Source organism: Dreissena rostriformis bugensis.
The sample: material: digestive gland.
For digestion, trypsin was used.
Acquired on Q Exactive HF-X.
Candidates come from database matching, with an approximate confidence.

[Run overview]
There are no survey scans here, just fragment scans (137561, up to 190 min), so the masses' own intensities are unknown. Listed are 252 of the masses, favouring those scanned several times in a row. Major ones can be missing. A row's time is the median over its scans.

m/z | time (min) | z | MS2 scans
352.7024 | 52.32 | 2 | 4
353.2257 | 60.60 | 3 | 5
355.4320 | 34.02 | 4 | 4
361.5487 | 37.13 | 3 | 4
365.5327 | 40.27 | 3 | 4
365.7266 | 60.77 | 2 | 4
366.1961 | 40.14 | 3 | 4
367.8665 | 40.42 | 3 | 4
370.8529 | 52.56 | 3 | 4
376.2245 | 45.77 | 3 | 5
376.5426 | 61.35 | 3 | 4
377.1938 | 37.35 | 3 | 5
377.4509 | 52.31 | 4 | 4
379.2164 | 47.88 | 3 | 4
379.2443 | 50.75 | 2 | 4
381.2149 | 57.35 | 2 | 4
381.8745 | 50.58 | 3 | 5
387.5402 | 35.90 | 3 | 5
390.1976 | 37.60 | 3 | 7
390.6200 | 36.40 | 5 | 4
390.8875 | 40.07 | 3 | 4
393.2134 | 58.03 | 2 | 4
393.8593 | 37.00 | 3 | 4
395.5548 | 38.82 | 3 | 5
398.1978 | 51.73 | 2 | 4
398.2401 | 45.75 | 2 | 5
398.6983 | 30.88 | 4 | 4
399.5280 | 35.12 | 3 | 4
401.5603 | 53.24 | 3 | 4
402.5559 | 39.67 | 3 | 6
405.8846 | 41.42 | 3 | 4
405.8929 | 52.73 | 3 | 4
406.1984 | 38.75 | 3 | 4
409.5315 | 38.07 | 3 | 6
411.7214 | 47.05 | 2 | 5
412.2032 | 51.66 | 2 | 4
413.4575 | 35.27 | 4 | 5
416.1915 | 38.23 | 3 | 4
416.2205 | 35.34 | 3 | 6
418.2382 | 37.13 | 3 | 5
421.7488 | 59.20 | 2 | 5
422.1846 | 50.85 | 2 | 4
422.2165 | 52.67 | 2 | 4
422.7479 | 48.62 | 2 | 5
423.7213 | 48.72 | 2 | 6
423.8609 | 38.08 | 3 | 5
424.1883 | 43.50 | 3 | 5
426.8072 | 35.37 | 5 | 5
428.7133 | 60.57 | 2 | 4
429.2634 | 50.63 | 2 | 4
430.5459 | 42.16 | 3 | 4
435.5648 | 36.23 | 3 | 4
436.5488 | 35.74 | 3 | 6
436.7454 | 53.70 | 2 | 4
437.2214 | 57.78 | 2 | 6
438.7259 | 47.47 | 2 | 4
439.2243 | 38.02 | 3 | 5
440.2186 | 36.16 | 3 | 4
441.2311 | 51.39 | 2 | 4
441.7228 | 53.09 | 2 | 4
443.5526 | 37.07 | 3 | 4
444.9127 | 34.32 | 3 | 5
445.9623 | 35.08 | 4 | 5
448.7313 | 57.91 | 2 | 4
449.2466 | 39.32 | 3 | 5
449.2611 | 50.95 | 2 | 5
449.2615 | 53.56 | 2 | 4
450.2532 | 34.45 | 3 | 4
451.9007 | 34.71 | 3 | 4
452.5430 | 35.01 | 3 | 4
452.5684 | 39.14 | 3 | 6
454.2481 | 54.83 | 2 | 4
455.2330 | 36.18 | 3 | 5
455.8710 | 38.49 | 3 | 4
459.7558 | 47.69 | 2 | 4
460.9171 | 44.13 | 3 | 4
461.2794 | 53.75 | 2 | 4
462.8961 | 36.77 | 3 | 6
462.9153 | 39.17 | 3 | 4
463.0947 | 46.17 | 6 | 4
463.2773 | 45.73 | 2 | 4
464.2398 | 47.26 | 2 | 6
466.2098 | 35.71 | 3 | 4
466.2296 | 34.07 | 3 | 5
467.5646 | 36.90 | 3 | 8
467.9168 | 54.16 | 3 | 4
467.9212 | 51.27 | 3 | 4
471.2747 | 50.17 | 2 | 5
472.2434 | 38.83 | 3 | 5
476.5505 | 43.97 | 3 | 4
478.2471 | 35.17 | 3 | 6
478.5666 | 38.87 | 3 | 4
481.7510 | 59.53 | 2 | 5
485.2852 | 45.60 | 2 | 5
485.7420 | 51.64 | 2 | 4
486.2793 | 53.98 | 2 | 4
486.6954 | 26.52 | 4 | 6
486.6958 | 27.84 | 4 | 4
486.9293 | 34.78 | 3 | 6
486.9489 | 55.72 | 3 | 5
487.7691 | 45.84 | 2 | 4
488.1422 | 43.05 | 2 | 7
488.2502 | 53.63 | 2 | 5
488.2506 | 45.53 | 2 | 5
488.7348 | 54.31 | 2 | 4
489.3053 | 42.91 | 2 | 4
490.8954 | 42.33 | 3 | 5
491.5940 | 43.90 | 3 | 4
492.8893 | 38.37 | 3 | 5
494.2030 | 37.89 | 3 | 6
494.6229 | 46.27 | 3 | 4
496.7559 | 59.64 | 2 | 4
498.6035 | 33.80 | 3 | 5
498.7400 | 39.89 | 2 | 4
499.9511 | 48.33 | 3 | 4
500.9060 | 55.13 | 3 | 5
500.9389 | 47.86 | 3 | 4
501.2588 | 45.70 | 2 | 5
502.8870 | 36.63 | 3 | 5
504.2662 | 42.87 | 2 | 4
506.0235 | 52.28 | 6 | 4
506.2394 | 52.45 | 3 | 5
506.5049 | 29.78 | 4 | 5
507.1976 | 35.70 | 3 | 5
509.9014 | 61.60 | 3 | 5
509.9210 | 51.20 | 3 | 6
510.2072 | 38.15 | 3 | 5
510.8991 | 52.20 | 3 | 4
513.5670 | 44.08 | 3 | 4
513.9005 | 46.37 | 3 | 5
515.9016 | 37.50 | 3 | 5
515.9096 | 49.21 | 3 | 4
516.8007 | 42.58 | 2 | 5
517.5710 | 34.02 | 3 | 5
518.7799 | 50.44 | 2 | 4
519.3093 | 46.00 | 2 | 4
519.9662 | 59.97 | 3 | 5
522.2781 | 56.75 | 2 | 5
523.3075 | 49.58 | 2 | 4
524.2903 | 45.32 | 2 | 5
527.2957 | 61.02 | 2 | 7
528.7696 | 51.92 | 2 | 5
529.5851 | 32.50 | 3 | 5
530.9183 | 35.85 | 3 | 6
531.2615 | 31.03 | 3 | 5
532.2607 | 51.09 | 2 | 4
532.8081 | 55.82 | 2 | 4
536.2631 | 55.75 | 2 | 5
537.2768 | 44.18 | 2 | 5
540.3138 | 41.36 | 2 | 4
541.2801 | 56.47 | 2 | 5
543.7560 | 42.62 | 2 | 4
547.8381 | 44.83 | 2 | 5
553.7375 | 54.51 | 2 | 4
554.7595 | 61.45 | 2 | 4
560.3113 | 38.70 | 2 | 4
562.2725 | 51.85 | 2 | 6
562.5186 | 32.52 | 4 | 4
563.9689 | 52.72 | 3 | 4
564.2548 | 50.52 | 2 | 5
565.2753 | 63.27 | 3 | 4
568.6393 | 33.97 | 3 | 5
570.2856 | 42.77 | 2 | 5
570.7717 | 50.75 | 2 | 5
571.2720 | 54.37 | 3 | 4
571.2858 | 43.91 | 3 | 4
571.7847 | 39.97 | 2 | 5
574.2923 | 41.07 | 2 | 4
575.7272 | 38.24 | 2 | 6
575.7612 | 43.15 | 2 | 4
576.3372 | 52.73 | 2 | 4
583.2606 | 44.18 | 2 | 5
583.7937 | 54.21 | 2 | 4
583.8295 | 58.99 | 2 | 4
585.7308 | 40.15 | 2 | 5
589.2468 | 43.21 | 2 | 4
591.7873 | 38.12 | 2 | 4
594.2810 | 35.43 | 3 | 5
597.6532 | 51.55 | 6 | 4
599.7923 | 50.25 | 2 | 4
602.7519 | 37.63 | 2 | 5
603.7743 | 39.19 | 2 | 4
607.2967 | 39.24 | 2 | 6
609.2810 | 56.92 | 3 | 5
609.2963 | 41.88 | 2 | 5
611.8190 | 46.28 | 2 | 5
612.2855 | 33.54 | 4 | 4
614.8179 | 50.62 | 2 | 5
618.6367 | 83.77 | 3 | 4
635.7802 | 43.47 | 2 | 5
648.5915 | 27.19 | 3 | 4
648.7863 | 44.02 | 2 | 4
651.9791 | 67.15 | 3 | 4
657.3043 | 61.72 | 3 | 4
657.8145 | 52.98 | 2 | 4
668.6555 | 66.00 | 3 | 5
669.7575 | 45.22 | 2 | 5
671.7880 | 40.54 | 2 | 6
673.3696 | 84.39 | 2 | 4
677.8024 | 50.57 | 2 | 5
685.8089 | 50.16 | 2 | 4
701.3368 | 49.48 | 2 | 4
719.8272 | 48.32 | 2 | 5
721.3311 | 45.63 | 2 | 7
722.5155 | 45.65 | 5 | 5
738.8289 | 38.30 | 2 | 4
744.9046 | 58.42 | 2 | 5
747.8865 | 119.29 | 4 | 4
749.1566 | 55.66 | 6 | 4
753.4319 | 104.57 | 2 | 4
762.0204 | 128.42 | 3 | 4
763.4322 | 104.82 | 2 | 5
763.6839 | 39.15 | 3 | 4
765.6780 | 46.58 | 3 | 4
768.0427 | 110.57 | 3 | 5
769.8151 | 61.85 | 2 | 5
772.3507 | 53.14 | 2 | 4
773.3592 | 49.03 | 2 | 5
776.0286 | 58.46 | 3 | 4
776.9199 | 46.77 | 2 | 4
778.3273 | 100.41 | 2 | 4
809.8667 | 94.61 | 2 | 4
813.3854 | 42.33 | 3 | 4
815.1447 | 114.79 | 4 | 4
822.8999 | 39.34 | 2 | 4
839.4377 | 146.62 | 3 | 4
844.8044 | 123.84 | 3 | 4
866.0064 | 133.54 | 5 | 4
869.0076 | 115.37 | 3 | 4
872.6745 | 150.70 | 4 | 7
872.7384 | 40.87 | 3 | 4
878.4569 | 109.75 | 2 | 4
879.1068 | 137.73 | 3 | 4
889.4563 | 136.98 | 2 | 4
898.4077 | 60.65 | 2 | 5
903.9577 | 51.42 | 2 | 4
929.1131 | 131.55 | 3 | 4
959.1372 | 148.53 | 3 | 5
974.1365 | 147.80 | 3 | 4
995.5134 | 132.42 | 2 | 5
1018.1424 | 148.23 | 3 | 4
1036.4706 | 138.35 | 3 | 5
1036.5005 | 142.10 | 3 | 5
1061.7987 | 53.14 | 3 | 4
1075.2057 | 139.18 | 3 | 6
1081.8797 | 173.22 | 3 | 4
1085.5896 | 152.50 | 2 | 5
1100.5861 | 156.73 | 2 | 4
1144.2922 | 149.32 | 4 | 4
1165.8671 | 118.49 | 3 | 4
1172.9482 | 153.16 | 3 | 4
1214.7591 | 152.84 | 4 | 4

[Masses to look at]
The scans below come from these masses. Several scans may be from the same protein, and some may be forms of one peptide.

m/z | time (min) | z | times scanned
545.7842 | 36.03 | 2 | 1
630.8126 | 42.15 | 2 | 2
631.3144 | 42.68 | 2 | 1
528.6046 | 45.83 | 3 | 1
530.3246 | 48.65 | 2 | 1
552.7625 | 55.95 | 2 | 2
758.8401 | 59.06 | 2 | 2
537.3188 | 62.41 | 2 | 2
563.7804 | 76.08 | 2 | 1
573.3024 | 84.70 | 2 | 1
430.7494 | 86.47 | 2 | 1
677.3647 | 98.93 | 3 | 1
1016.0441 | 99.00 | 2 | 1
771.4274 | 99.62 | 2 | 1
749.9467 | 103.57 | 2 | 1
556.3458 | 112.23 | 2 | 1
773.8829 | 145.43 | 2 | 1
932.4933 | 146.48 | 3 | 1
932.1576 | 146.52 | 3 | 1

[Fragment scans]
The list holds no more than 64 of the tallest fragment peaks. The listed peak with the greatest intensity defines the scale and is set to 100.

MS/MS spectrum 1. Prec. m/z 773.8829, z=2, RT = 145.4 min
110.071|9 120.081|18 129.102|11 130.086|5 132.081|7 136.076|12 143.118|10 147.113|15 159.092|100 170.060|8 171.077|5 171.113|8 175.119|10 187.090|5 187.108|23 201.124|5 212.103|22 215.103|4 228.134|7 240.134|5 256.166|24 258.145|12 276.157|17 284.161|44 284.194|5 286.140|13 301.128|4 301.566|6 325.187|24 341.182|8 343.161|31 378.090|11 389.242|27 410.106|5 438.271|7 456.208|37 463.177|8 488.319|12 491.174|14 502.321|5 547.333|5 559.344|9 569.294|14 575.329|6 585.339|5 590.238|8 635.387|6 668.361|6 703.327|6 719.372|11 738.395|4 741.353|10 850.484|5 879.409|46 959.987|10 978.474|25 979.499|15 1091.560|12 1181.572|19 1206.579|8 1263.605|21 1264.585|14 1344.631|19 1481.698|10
Matched peaks:
129.102  y1-H2O
130.086  y1-NH3
147.113  y1
171.077  b2
228.134  GLG internal
256.166  a3
258.145  y2-H2O
276.157  y2
284.161  b3
286.140  LGD internal
341.182  b4
343.161  GLGD internal
378.090  C(+57.02)C(+57.02)G internal
389.242  y3
456.208  b5
491.174  C(+57.02)C(+57.02)GI internal
502.321  y4
559.344  y5
569.294  b6
668.361  b7
719.372  y6
879.409  y7
978.474  y8
1091.560  y9
1206.579  y10
1263.605  y11
Likeliest peptide: (+42.01)-AGLGDLVC(+57.02)C(+57.02)GIIEK
Estimated confidence: 99%
Not ruled out: -
From: UDENN domain-containing protein (DPMN_165728, A0A9D4EWN5, Dreissena polymorpha)

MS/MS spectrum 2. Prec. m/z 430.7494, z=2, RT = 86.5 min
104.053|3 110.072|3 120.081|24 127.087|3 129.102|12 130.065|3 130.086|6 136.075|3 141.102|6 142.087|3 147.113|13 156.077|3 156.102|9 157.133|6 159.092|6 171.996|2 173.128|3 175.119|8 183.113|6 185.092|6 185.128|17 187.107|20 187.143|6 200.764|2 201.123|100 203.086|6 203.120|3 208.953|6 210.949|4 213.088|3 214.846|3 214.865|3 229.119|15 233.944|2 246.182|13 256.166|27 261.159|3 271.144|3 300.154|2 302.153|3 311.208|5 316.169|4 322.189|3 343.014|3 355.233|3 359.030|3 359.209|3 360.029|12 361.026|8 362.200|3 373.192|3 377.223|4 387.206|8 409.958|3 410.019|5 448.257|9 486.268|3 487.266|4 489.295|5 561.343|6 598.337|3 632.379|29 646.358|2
Matched peaks:
104.053  imm. M
129.102  y1-H2O
130.086  y1-NH3
147.113  y1
157.133  IA-CO internal
185.128  IA internal
201.123  a2
203.086  AM internal
229.119  b2
246.182  y2
256.166  ALA internal
300.154  b3
302.153  AMV internal
316.169  LAM internal
359.209  y3-H2O
377.223  y3
387.206  ALAM internal
448.257  y4
561.343  y5
632.379  y6
Likeliest peptide: DIALAMVK
Estimated confidence: 99%
Not ruled out: -
From: UDENN domain-containing protein (DPMN_165728, A0A9D4EWN5, Dreissena polymorpha)

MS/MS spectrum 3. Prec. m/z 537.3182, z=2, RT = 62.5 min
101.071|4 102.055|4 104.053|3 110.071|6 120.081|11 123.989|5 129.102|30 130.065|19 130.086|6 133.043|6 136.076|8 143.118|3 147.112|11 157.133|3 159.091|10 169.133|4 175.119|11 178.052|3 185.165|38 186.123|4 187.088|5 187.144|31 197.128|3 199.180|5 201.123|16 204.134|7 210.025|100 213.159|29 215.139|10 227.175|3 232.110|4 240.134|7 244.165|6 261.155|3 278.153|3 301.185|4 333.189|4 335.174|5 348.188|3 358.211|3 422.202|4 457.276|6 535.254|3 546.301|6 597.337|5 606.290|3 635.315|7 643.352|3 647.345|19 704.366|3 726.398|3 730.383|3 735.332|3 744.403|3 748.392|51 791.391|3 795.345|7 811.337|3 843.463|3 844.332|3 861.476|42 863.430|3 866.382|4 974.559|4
Matched peaks:
175.119  y1
185.165  a2
213.159  b2
333.189  y3
546.301  y5
647.345  y6
730.383  y7-H2O
748.392  y7
843.463  y8-H2O
861.476  y8
974.559  y9
Likeliest peptide: VLITTNVSAR
Estimated confidence: 99%
Not ruled out: -
From: RNA helicase (DPMN_128977, A0A9D4H1T6, Dreissena polymorpha)
Looks chimeric with: TIEKFEKEAAEMGK (3+, m/z 537.61): y1 147.112, y2 204.134, b2 215.139, y3 335.174, y5 535.254, y6 606.290, y7 735.332, y8 863.430

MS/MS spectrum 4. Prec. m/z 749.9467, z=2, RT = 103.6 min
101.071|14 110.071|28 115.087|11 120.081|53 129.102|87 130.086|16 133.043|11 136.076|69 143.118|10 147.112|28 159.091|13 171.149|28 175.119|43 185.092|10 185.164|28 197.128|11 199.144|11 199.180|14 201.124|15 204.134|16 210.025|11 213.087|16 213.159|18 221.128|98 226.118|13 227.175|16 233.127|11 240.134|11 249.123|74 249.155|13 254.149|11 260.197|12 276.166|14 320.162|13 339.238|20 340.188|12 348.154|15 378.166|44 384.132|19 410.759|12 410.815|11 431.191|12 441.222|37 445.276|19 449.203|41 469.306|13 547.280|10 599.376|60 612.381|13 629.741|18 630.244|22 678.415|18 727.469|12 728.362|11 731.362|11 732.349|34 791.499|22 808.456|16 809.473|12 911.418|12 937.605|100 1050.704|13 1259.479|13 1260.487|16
Matched peaks:
120.081  imm. F
129.102  y1-H2O
130.086  y1-NH3
147.112  y1
221.128  a2
249.123  b2
260.197  y2
339.238  PLK internal
340.188  PEL internal
348.154  FEA internal
378.166  b3
431.191  b4-H2O
449.203  b4
469.306  y8²⁺
599.376  y5
678.415  PLKPEL internal
727.469  y6
937.605  y8
Likeliest peptide: TFEALPLKPELLK
Estimated confidence: 99%
Not ruled out: -
From: RNA helicase (DPMN_128977, A0A9D4H1T6, Dreissena polymorpha)

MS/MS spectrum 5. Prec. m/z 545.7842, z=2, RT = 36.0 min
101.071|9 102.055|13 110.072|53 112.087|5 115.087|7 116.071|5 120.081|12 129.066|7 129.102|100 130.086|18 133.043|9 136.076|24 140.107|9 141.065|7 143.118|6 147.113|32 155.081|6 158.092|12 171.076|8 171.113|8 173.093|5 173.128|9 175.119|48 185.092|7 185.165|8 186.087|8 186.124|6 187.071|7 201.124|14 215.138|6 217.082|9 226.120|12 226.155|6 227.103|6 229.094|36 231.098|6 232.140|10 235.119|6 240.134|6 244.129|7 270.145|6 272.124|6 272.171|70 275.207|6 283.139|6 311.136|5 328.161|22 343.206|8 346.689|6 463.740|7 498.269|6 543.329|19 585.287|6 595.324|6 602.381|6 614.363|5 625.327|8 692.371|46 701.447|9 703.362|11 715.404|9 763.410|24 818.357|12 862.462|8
Matched peaks:
102.055  imm. E
112.087  imm. R-NH3
158.092  y1-NH3
175.119  y1
229.094  b2
311.136  b3-NH3
328.161  b3
346.689  y6²⁺
498.269  y4
595.324  y5
692.371  y6
763.410  y7
Likeliest peptide: NNVAPPPPER
Estimated confidence: 99%
Not ruled out: -
From: Uncharacterized protein (DPMN_058839, A0A9D4HGL0, Dreissena polymorpha)

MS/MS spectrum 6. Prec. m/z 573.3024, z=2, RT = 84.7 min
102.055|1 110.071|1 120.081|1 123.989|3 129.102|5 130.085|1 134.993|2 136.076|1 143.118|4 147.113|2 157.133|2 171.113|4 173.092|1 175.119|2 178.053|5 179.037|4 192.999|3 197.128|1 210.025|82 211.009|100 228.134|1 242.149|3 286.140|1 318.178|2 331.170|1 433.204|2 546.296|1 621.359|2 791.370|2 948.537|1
Matched peaks:
129.102  y1-H2O
130.085  y1-NH3
143.118  a2
147.113  y1
171.113  b2
242.149  b3
318.178  y3
433.204  y4
791.370  y7
Likeliest peptide: GLAINMIDGNK
Estimated confidence: 90%
Not ruled out: -
From: RNA helicase (DPMN_128977, A0A9D4H1T6, Dreissena polymorpha)

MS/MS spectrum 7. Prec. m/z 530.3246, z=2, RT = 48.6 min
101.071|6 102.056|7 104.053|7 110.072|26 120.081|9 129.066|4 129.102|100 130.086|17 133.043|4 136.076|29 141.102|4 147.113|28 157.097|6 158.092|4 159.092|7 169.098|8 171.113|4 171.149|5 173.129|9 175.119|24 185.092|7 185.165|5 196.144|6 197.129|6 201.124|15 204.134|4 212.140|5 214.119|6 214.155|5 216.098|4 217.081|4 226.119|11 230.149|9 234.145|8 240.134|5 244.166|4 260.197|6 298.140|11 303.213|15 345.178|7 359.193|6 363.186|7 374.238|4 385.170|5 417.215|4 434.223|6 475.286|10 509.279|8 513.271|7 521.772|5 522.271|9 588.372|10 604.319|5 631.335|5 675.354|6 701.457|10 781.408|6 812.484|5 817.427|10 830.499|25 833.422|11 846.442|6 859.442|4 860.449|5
Matched peaks:
102.056  imm. E
129.102  y1-H2O
130.086  y1-NH3
147.113  y1
212.140  b2-H2O
230.149  b2
260.197  y2
359.193  b3
374.238  y3
475.286  y4
588.372  y5
701.457  y6
812.484  y7-H2O
830.499  y7
Likeliest peptide: TKELLTNLK
Estimated confidence: 99%
Not ruled out: -
From: UDENN domain-containing protein (DPMN_165728, A0A9D4EWN5, Dreissena polymorpha)

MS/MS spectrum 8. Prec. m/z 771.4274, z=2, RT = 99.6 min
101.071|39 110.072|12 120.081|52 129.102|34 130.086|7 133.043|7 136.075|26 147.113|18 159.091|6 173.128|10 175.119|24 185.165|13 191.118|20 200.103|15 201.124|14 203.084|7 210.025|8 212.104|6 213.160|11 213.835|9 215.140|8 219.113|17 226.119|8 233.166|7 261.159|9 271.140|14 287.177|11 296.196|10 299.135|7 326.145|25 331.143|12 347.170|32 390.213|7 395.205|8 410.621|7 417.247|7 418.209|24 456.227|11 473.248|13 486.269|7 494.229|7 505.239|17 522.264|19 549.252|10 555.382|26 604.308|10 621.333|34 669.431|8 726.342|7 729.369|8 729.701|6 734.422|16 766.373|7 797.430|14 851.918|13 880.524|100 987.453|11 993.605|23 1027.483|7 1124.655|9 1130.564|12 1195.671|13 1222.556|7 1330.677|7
Matched peaks:
101.071  imm. Q
120.081  imm. F
129.102  y1-H2O
130.086  y1-NH3
147.113  y1
191.118  a2
219.113  b2
271.140  AQA internal
296.196  PVV internal
326.145  PNN internal
331.143  QAM internal
347.170  b3
390.213  a4
418.209  b4
456.227  MIPN internal
522.264  PNNPV internal
549.252  b5
555.382  y5
621.333  PNNPVV internal
669.431  y6
880.524  y8
987.453  b9
993.605  y9
1124.655  y10
1195.671  y11
Likeliest peptide: FAQAMIPNNPVVIK
Estimated confidence: 99%
Not ruled out: -
From: RNA helicase (DPMN_128977, A0A9D4H1T6, Dreissena polymorpha)

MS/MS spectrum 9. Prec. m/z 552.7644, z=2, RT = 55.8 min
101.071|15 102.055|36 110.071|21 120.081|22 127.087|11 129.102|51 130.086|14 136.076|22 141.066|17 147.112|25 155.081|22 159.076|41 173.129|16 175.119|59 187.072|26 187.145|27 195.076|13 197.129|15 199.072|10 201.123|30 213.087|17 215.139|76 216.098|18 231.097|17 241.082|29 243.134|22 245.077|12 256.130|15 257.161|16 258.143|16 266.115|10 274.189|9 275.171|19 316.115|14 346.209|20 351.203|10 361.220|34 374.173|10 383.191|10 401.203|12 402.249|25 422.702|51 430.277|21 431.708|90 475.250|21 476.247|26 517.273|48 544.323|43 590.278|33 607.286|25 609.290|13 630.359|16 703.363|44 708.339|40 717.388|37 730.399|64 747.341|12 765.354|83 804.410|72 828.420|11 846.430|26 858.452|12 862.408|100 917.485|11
Matched peaks:
102.055  a1
175.119  y1
231.097  a2
241.082  b2-H2O
402.249  y3
517.273  y4
630.359  y5
717.388  y6
828.420  y7-H2O
846.430  y7
Likeliest peptide: EEESLDNIR
Estimated confidence: 99%
Not ruled out: -
From: RNA helicase (DPMN_128977, A0A9D4H1T6, Dreissena polymorpha)

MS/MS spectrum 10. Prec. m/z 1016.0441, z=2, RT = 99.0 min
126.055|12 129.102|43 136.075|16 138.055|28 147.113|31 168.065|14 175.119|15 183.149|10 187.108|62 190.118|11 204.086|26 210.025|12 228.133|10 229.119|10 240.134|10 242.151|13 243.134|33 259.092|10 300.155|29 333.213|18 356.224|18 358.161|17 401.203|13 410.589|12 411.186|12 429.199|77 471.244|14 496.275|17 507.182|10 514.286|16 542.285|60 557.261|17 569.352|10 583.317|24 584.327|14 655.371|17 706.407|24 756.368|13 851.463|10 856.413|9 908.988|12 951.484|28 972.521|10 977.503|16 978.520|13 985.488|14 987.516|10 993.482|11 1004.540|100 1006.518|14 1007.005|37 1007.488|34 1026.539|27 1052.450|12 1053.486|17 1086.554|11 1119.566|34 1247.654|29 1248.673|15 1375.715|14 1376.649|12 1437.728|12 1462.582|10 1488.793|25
Matched peaks:
129.102  y1-H2O
136.075  imm. Y
147.113  y1
187.108  SV internal
229.119  DL internal
242.151  LQ internal
243.134  LE internal
300.155  b3
333.213  y3
358.161  DLE internal
401.203  a4
411.186  b4-H2O
429.199  b4
471.244  DLEI internal
496.275  y4
514.286  a5
542.285  b5
655.371  b6
706.407  y6
987.516  y9-NH3
1004.540  y9
1026.539  b9
1119.566  y10
1247.654  y11
1375.715  y12
1488.793  y13
Likeliest peptide: ADLEILQKDPNSPLYSVK at M+1
Estimated confidence: 99%
Not ruled out: -
From: RNA helicase (DPMN_128977, A0A9D4H1T6, Dreissena polymorpha)

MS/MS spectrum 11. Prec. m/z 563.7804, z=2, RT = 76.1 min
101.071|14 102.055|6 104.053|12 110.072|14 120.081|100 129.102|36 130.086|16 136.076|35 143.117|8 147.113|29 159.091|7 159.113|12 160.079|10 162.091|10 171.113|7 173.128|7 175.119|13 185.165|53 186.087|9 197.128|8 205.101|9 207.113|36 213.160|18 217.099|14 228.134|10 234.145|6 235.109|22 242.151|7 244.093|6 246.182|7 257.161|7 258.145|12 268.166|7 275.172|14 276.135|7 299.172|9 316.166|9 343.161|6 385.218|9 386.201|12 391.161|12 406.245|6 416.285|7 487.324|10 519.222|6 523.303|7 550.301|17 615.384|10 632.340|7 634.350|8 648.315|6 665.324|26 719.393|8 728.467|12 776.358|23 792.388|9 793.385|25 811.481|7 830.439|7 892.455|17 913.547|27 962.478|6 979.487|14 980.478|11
Matched peaks:
101.071  imm. Q
120.081  imm. F
129.102  y1-H2O
130.086  y1-NH3
147.113  y1
207.113  a2
217.099  b2-H2O
228.134  VQ internal
235.109  b2
244.093  QD internal
257.161  y2-H2O
258.145  y2-NH3
275.172  y2
276.135  FQ internal
316.166  b3-H2O
343.161  VQD internal
385.218  y3-H2O
386.201  y3-NH3
391.161  QDF internal
519.222  QDFQ internal
550.301  y4
665.324  y5
776.358  y6-NH3
793.385  y6
892.455  y7
979.487  y8
Likeliest peptide: FSVQDFQQK
Estimated confidence: 99%
Not ruled out: -
From: UDENN domain-containing protein (DPMN_165728, A0A9D4EWN5, Dreissena polymorpha)

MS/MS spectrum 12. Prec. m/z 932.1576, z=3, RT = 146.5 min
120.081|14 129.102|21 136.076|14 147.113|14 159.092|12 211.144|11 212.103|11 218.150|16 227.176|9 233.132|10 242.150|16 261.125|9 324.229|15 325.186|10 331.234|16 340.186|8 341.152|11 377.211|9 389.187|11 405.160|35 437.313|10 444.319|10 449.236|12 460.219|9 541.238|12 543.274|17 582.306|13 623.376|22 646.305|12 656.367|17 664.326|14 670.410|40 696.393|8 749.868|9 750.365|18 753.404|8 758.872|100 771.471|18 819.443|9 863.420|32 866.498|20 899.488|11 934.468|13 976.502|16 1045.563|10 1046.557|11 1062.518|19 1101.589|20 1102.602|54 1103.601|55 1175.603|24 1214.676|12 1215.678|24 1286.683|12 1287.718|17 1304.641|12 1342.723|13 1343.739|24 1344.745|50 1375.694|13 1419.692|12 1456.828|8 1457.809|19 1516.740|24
Matched peaks:
129.102  y1-H2O
147.113  y1
242.150  b2
324.229  LPI internal
437.313  LPIL internal
449.236  y5
460.219  TNMI internal
543.274  b5
623.376  PILLAD internal
646.305  y7-H2O
656.367  b6
664.326  y7
749.868  y15-H2O²⁺
750.365  y15-NH3²⁺
753.404  b7
758.872  y15²⁺
863.420  y9
866.498  b8
976.502  y10
1304.641  y13-H2O
1419.692  y14
1516.740  y15
Likeliest peptide: IQETALPILLADPPTNMIAQSQSGTGK
Estimated confidence: 90%
Not ruled out: -
From: RNA helicase (DPMN_128977, A0A9D4H1T6, Dreissena polymorpha)
Looks chimeric with: EQTEAELQDMVDSIVR (2+, m/z 931.94): y7 819.443, y8 934.468, y9 1062.518, y10 1175.603, y12 1375.694

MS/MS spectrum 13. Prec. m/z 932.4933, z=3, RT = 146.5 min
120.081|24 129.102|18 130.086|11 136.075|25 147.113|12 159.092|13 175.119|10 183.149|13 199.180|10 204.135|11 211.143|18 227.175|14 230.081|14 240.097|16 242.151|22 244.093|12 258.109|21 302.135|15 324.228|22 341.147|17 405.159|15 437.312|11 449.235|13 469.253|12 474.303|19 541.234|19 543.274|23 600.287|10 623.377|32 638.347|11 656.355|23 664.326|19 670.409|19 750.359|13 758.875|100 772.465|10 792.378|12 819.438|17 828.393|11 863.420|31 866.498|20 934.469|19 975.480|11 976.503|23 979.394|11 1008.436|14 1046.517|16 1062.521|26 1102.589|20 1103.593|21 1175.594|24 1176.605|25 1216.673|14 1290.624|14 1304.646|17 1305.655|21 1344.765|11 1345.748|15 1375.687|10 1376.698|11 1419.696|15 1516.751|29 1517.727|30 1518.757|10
Matched peaks:
129.102  y1-H2O
130.086  y1-NH3
147.113  y1
204.135  y2
242.151  b2
302.135  ETA internal
324.228  LPI internal
437.312  LPIL internal
449.235  y5
543.274  b5
623.377  PILLAD internal
638.347  b6-H2O
656.355  b6
664.326  y7
750.359  y15-NH3²⁺
758.875  y15²⁺
792.378  y8
863.420  y9
866.498  b8
976.503  y10
1304.646  y13-H2O
1305.655  y13-H2O M+1
1419.696  y14
1516.751  y15
Likeliest peptide: IQETALPILLADPPTNMIAQSQSGTGK at M+1
Estimated confidence: 99%
Not ruled out: -
From: RNA helicase (DPMN_128977, A0A9D4H1T6, Dreissena polymorpha)

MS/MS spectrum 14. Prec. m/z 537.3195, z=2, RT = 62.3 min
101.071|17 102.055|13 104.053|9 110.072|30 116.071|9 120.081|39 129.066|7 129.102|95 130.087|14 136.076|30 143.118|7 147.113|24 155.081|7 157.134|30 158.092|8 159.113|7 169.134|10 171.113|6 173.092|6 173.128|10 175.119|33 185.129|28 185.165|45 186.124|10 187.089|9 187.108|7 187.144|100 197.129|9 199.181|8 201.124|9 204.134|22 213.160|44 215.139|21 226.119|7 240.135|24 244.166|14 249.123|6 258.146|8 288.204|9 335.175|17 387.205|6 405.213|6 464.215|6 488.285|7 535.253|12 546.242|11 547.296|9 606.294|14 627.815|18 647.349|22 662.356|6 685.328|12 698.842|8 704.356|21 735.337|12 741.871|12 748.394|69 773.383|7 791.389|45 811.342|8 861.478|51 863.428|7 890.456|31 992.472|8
The same precursor as scan 3 and at about the same time. The peaks in common include scan 3's b2, y1, y6, y7 and y8.
Matched peaks:
158.092  y1-NH3
175.119  y1
185.165  a2
213.160  b2
240.135  VSA-H2O internal
258.146  VSA internal
647.349  y6
748.394  y7
861.478  y8
Likeliest peptide: VLITTNVSAR
Estimated confidence: 90%
Not ruled out: -
From: RNA helicase (DPMN_128977, A0A9D4H1T6, Dreissena polymorpha)
Looks chimeric with: TIEKFEKEAAEMGK (3+, m/z 537.61): y1 147.113, y2 204.134, b2 215.139, y3 335.175, y4 464.215, y5 535.253, y6 606.294, y7 735.337, y8 863.428, y9 992.472

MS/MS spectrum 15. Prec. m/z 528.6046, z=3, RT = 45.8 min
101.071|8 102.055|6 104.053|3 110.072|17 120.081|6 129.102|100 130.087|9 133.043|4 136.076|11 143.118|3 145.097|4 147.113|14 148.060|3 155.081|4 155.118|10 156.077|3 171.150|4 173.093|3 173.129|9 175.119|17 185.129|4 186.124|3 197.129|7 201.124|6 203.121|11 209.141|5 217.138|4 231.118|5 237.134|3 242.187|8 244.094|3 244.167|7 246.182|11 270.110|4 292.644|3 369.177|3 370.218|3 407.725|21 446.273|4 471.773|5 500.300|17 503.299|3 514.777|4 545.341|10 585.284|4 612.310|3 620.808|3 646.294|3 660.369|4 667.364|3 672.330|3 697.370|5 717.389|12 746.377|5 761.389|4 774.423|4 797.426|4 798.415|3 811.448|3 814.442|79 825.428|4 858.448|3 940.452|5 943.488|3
Matched peaks:
101.071  imm. Q
104.053  imm. M
110.072  imm. H
175.119  y1
203.121  a2
231.118  b2
503.299  y4
585.284  y10²⁺
620.808  y11²⁺
746.377  y6
940.452  y8
Likeliest peptide: VMIATQGHQDQSIR
Estimated confidence: 80%
Not ruled out: -
From: RNA helicase (DPMN_128977, A0A9D4H1T6, Dreissena polymorpha), if the peptide is right

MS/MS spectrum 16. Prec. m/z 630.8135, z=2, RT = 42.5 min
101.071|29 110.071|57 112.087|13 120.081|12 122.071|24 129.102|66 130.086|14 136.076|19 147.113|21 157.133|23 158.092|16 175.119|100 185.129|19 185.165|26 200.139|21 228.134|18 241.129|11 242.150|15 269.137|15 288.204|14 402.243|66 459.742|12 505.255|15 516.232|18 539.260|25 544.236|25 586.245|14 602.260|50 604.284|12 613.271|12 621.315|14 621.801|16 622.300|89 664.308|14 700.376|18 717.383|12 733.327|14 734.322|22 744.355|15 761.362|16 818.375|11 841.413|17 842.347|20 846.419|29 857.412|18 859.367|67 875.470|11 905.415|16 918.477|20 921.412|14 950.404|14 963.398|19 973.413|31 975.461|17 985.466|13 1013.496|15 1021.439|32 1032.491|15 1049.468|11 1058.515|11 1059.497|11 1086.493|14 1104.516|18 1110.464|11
Relative to scan 9, this peptide measures about 156.10 Da heavier. The peaks in common include that scan's y1, y3, y6 and y7.
Matched peaks:
112.087  imm. R-NH3
158.092  y1-NH3
175.119  y1
288.204  y2
402.243  y3
544.236  b4
621.801  precursor-H2O²⁺
622.300  precursor-NH3²⁺
700.376  y6-NH3
717.383  y6
744.355  b6
842.347  b7-NH3
846.419  y7
859.367  b7
973.413  b8
975.461  y8
1086.493  b9
1104.516  y9
Likeliest peptide: REEESLDNIR
Estimated confidence: 99%
Not ruled out: -
From: RNA helicase (DPMN_128977, A0A9D4H1T6, Dreissena polymorpha)

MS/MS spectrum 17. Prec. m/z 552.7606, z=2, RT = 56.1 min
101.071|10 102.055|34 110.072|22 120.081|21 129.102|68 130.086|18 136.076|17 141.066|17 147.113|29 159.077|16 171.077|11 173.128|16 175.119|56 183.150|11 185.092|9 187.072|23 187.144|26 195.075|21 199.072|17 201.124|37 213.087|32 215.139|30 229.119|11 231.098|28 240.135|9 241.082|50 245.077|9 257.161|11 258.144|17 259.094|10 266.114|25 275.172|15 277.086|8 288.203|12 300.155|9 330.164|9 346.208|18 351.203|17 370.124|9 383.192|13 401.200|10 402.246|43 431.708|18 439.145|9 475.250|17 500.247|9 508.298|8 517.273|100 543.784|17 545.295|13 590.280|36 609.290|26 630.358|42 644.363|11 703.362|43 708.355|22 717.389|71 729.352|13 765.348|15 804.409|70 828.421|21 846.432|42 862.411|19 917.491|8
Same precursor as scan 9 and at about the same time. Shared peaks include that scan's y1, y3, y4, y5, y6 and y7.
Matched peaks:
102.055  a1
175.119  y1
231.098  a2
241.082  b2-H2O
259.094  b2
288.203  y2
330.164  ESL internal
370.124  b3-H2O
402.246  y3
500.247  y4-NH3
517.273  y4
630.358  y5
717.389  y6
828.421  y7-H2O
846.432  y7
Likeliest peptide: EEESLDNIR
Estimated confidence: 99%
Not ruled out: -
From: RNA helicase (DPMN_128977, A0A9D4H1T6, Dreissena polymorpha)

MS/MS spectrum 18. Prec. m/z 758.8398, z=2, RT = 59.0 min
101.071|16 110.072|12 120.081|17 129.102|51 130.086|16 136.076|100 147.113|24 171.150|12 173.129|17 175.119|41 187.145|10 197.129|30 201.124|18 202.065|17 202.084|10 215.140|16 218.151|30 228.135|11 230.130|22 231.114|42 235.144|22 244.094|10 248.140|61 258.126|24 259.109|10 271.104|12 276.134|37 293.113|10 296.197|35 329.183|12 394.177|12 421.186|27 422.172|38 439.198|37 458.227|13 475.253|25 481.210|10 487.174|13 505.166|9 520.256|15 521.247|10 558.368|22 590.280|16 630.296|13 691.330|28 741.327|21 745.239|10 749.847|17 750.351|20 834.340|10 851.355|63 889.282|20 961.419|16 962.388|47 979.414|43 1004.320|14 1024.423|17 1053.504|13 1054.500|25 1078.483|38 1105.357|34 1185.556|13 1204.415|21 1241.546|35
Matched peaks:
101.071  a1
120.081  imm. F
129.102  y1-H2O
130.086  y1-NH3
136.076  imm. Y
147.113  y1
201.124  y2-NH3
218.151  y2
228.135  VQ internal
244.094  DQ internal
248.140  a2
258.126  b2-H2O
259.109  b2-NH3
276.134  b2
329.183  y3-H2O
421.186  b3-H2O
422.172  b3-NH3
439.198  b3
458.227  y4-NH3
475.253  y4
481.210  y8-H2O²⁺
520.256  b4-H2O
590.280  y5
691.330  y6
851.355  y7
962.388  y8-NH3
979.414  y8
1024.423  b8-H2O
1078.483  y9
1241.546  y10
Likeliest peptide: QFYVQC(+57.02)TDQEAK
Estimated confidence: 99%
Not ruled out: -
From: RNA helicase (DPMN_128977, A0A9D4H1T6, Dreissena polymorpha)

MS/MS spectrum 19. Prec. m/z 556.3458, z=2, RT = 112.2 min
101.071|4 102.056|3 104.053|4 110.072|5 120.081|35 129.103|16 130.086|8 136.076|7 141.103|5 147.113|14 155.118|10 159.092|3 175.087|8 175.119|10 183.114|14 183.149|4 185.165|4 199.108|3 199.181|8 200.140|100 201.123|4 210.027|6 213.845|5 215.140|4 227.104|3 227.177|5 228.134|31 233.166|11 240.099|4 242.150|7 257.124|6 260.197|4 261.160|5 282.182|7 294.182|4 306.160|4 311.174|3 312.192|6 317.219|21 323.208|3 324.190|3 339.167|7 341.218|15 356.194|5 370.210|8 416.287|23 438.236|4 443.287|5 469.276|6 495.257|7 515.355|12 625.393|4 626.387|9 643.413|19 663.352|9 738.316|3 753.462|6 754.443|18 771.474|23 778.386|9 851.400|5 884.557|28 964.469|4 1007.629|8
Matched peaks:
101.071  imm. Q
129.103  y1-H2O
130.086  y1-NH3
147.113  y1
199.181  LL-CO internal
200.140  a2
227.177  LL internal
228.134  b2
242.150  LQ internal
257.124  QQ internal
260.197  y2
317.219  y3
323.208  b3-H2O
324.190  b3-NH3
341.218  b3
356.194  QQV internal
370.210  LQQ internal
416.287  y4
469.276  b4
515.355  y5
626.387  y6-NH3
643.413  y6
754.443  y7-NH3
771.474  y7
884.557  y8
Likeliest peptide: NLLQQVVGLK
Estimated confidence: 99%
Not ruled out: -
From: RNA helicase (DPMN_128977, A0A9D4H1T6, Dreissena polymorpha)

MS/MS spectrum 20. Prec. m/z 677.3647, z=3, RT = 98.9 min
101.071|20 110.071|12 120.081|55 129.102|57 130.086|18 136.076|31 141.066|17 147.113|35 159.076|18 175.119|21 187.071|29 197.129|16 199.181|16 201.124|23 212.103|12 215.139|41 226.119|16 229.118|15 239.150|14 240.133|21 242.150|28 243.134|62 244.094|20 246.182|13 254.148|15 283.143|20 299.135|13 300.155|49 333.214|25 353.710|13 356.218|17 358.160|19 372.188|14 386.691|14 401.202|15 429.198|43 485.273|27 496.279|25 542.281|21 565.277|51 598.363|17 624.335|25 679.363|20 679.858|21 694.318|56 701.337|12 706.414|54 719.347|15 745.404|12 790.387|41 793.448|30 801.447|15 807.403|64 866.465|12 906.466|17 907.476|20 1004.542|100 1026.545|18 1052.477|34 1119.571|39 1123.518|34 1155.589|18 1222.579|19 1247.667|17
Matched peaks:
101.071  imm. Q
129.102  y1-H2O
130.086  y1-NH3
136.076  imm. Y
147.113  y1
159.076  a2
187.071  b2
201.124  DL-CO internal
212.103  PN internal
215.139  LE-CO internal
229.118  DL internal
242.150  LQ internal
243.134  LE internal
246.182  y2
299.135  PNS internal
300.155  b3
333.214  y3
353.710  y6²⁺
356.218  LEI internal
358.160  DLE internal
372.188  QKD internal
401.202  a4
429.198  b4
485.273  LQKD internal
496.279  y4
542.281  b5
624.335  y11²⁺
679.363  y12-H2O²⁺
679.858  y12-NH3²⁺
706.414  y6
793.448  y7
801.447  y14²⁺
1004.542  y9
1026.545  b9
1119.571  y10
1247.667  y11
Likeliest peptide: ADLEILQKDPNSPLYSVK
Estimated confidence: 99%
Not ruled out: -
From: RNA helicase (DPMN_128977, A0A9D4H1T6, Dreissena polymorpha)

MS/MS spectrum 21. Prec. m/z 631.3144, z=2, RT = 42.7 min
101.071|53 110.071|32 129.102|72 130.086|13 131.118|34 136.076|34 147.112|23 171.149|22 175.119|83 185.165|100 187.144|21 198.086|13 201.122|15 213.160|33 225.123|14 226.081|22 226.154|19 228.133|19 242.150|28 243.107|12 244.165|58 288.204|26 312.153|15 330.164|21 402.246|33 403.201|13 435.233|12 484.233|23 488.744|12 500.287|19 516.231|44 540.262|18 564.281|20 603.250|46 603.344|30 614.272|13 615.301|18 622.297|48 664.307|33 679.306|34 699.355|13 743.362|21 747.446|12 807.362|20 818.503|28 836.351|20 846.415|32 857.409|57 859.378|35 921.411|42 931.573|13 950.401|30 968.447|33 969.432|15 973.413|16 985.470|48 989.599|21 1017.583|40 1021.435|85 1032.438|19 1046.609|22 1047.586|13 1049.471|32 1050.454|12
Matched peaks:
175.119  y1
288.204  y2
402.246  y3
622.297  precursor-NH3²⁺
859.378  b7
973.413  b8
Likeliest peptide: REEESLDNIR at M+1
Estimated confidence: 45%
Not ruled out: LVQETQEASEK (15%)
From: RNA helicase (DPMN_128977, A0A9D4H1T6, Dreissena polymorpha), if the peptide is right

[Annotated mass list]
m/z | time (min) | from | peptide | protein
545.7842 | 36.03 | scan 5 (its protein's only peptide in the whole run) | NNVAPPPPER | Uncharacterized protein (A0A9D4HGL0) (rests on one peptide)
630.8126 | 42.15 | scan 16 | REEESLDNIR | RNA helicase (A0A9D4H1T6)
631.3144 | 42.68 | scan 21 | REEESLDNIR at M+1 (only a guess) | RNA helicase (A0A9D4H1T6), if the peptide is right
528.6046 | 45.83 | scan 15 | VMIATQGHQDQSIR (uncertain) | RNA helicase (A0A9D4H1T6), if the peptide is right
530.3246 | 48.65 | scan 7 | TKELLTNLK | UDENN domain-containing protein (A0A9D4EWN5)
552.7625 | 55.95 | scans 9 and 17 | EEESLDNIR | RNA helicase (A0A9D4H1T6)
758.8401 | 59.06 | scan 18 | QFYVQC(+57.02)TDQEAK | RNA helicase (A0A9D4H1T6)
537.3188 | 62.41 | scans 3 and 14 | VLITTNVSAR | RNA helicase (A0A9D4H1T6)
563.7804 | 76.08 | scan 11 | FSVQDFQQK | UDENN domain-containing protein (A0A9D4EWN5)
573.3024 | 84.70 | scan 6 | GLAINMIDGNK | RNA helicase (A0A9D4H1T6)
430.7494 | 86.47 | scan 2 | DIALAMVK | UDENN domain-containing protein (A0A9D4EWN5)
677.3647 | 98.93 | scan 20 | ADLEILQKDPNSPLYSVK | RNA helicase (A0A9D4H1T6)
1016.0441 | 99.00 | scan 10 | ADLEILQKDPNSPLYSVK at M+1 | RNA helicase (A0A9D4H1T6)
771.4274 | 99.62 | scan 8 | FAQAMIPNNPVVIK | RNA helicase (A0A9D4H1T6)
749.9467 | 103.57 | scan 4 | TFEALPLKPELLK | RNA helicase (A0A9D4H1T6)
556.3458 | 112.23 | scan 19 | NLLQQVVGLK | RNA helicase (A0A9D4H1T6)
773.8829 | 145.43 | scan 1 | (+42.01)-AGLGDLVC(+57.02)C(+57.02)GIIEK | UDENN domain-containing protein (A0A9D4EWN5)
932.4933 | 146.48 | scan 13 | IQETALPILLADPPTNMIAQSQSGTGK at M+1 | RNA helicase (A0A9D4H1T6)
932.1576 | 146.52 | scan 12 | IQETALPILLADPPTNMIAQSQSGTGK | RNA helicase (A0A9D4H1T6)

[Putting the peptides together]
- Scans 1, 2, 7 and 11: 4 peptides of UDENN domain-containing protein (DPMN_165728, A0A9D4EWN5, Dreissena polymorpha). These scans cover residues 2-15, 138-146, 275-282 and 302-310 of its 349 residues.
- Scans 3, 4, 6, 8, 9, 10, 12, 13, 14, 16, 17, 18, 19 and 20: 10 peptides of RNA helicase (DPMN_128977, A0A9D4H1T6, Dreissena polymorpha). These scans cover residues 15-24, 87-117, 130-156, 296-309, 312-333, 399-408 and 451-461 of its 493 residues. Scans 15 and 21 may belong here too.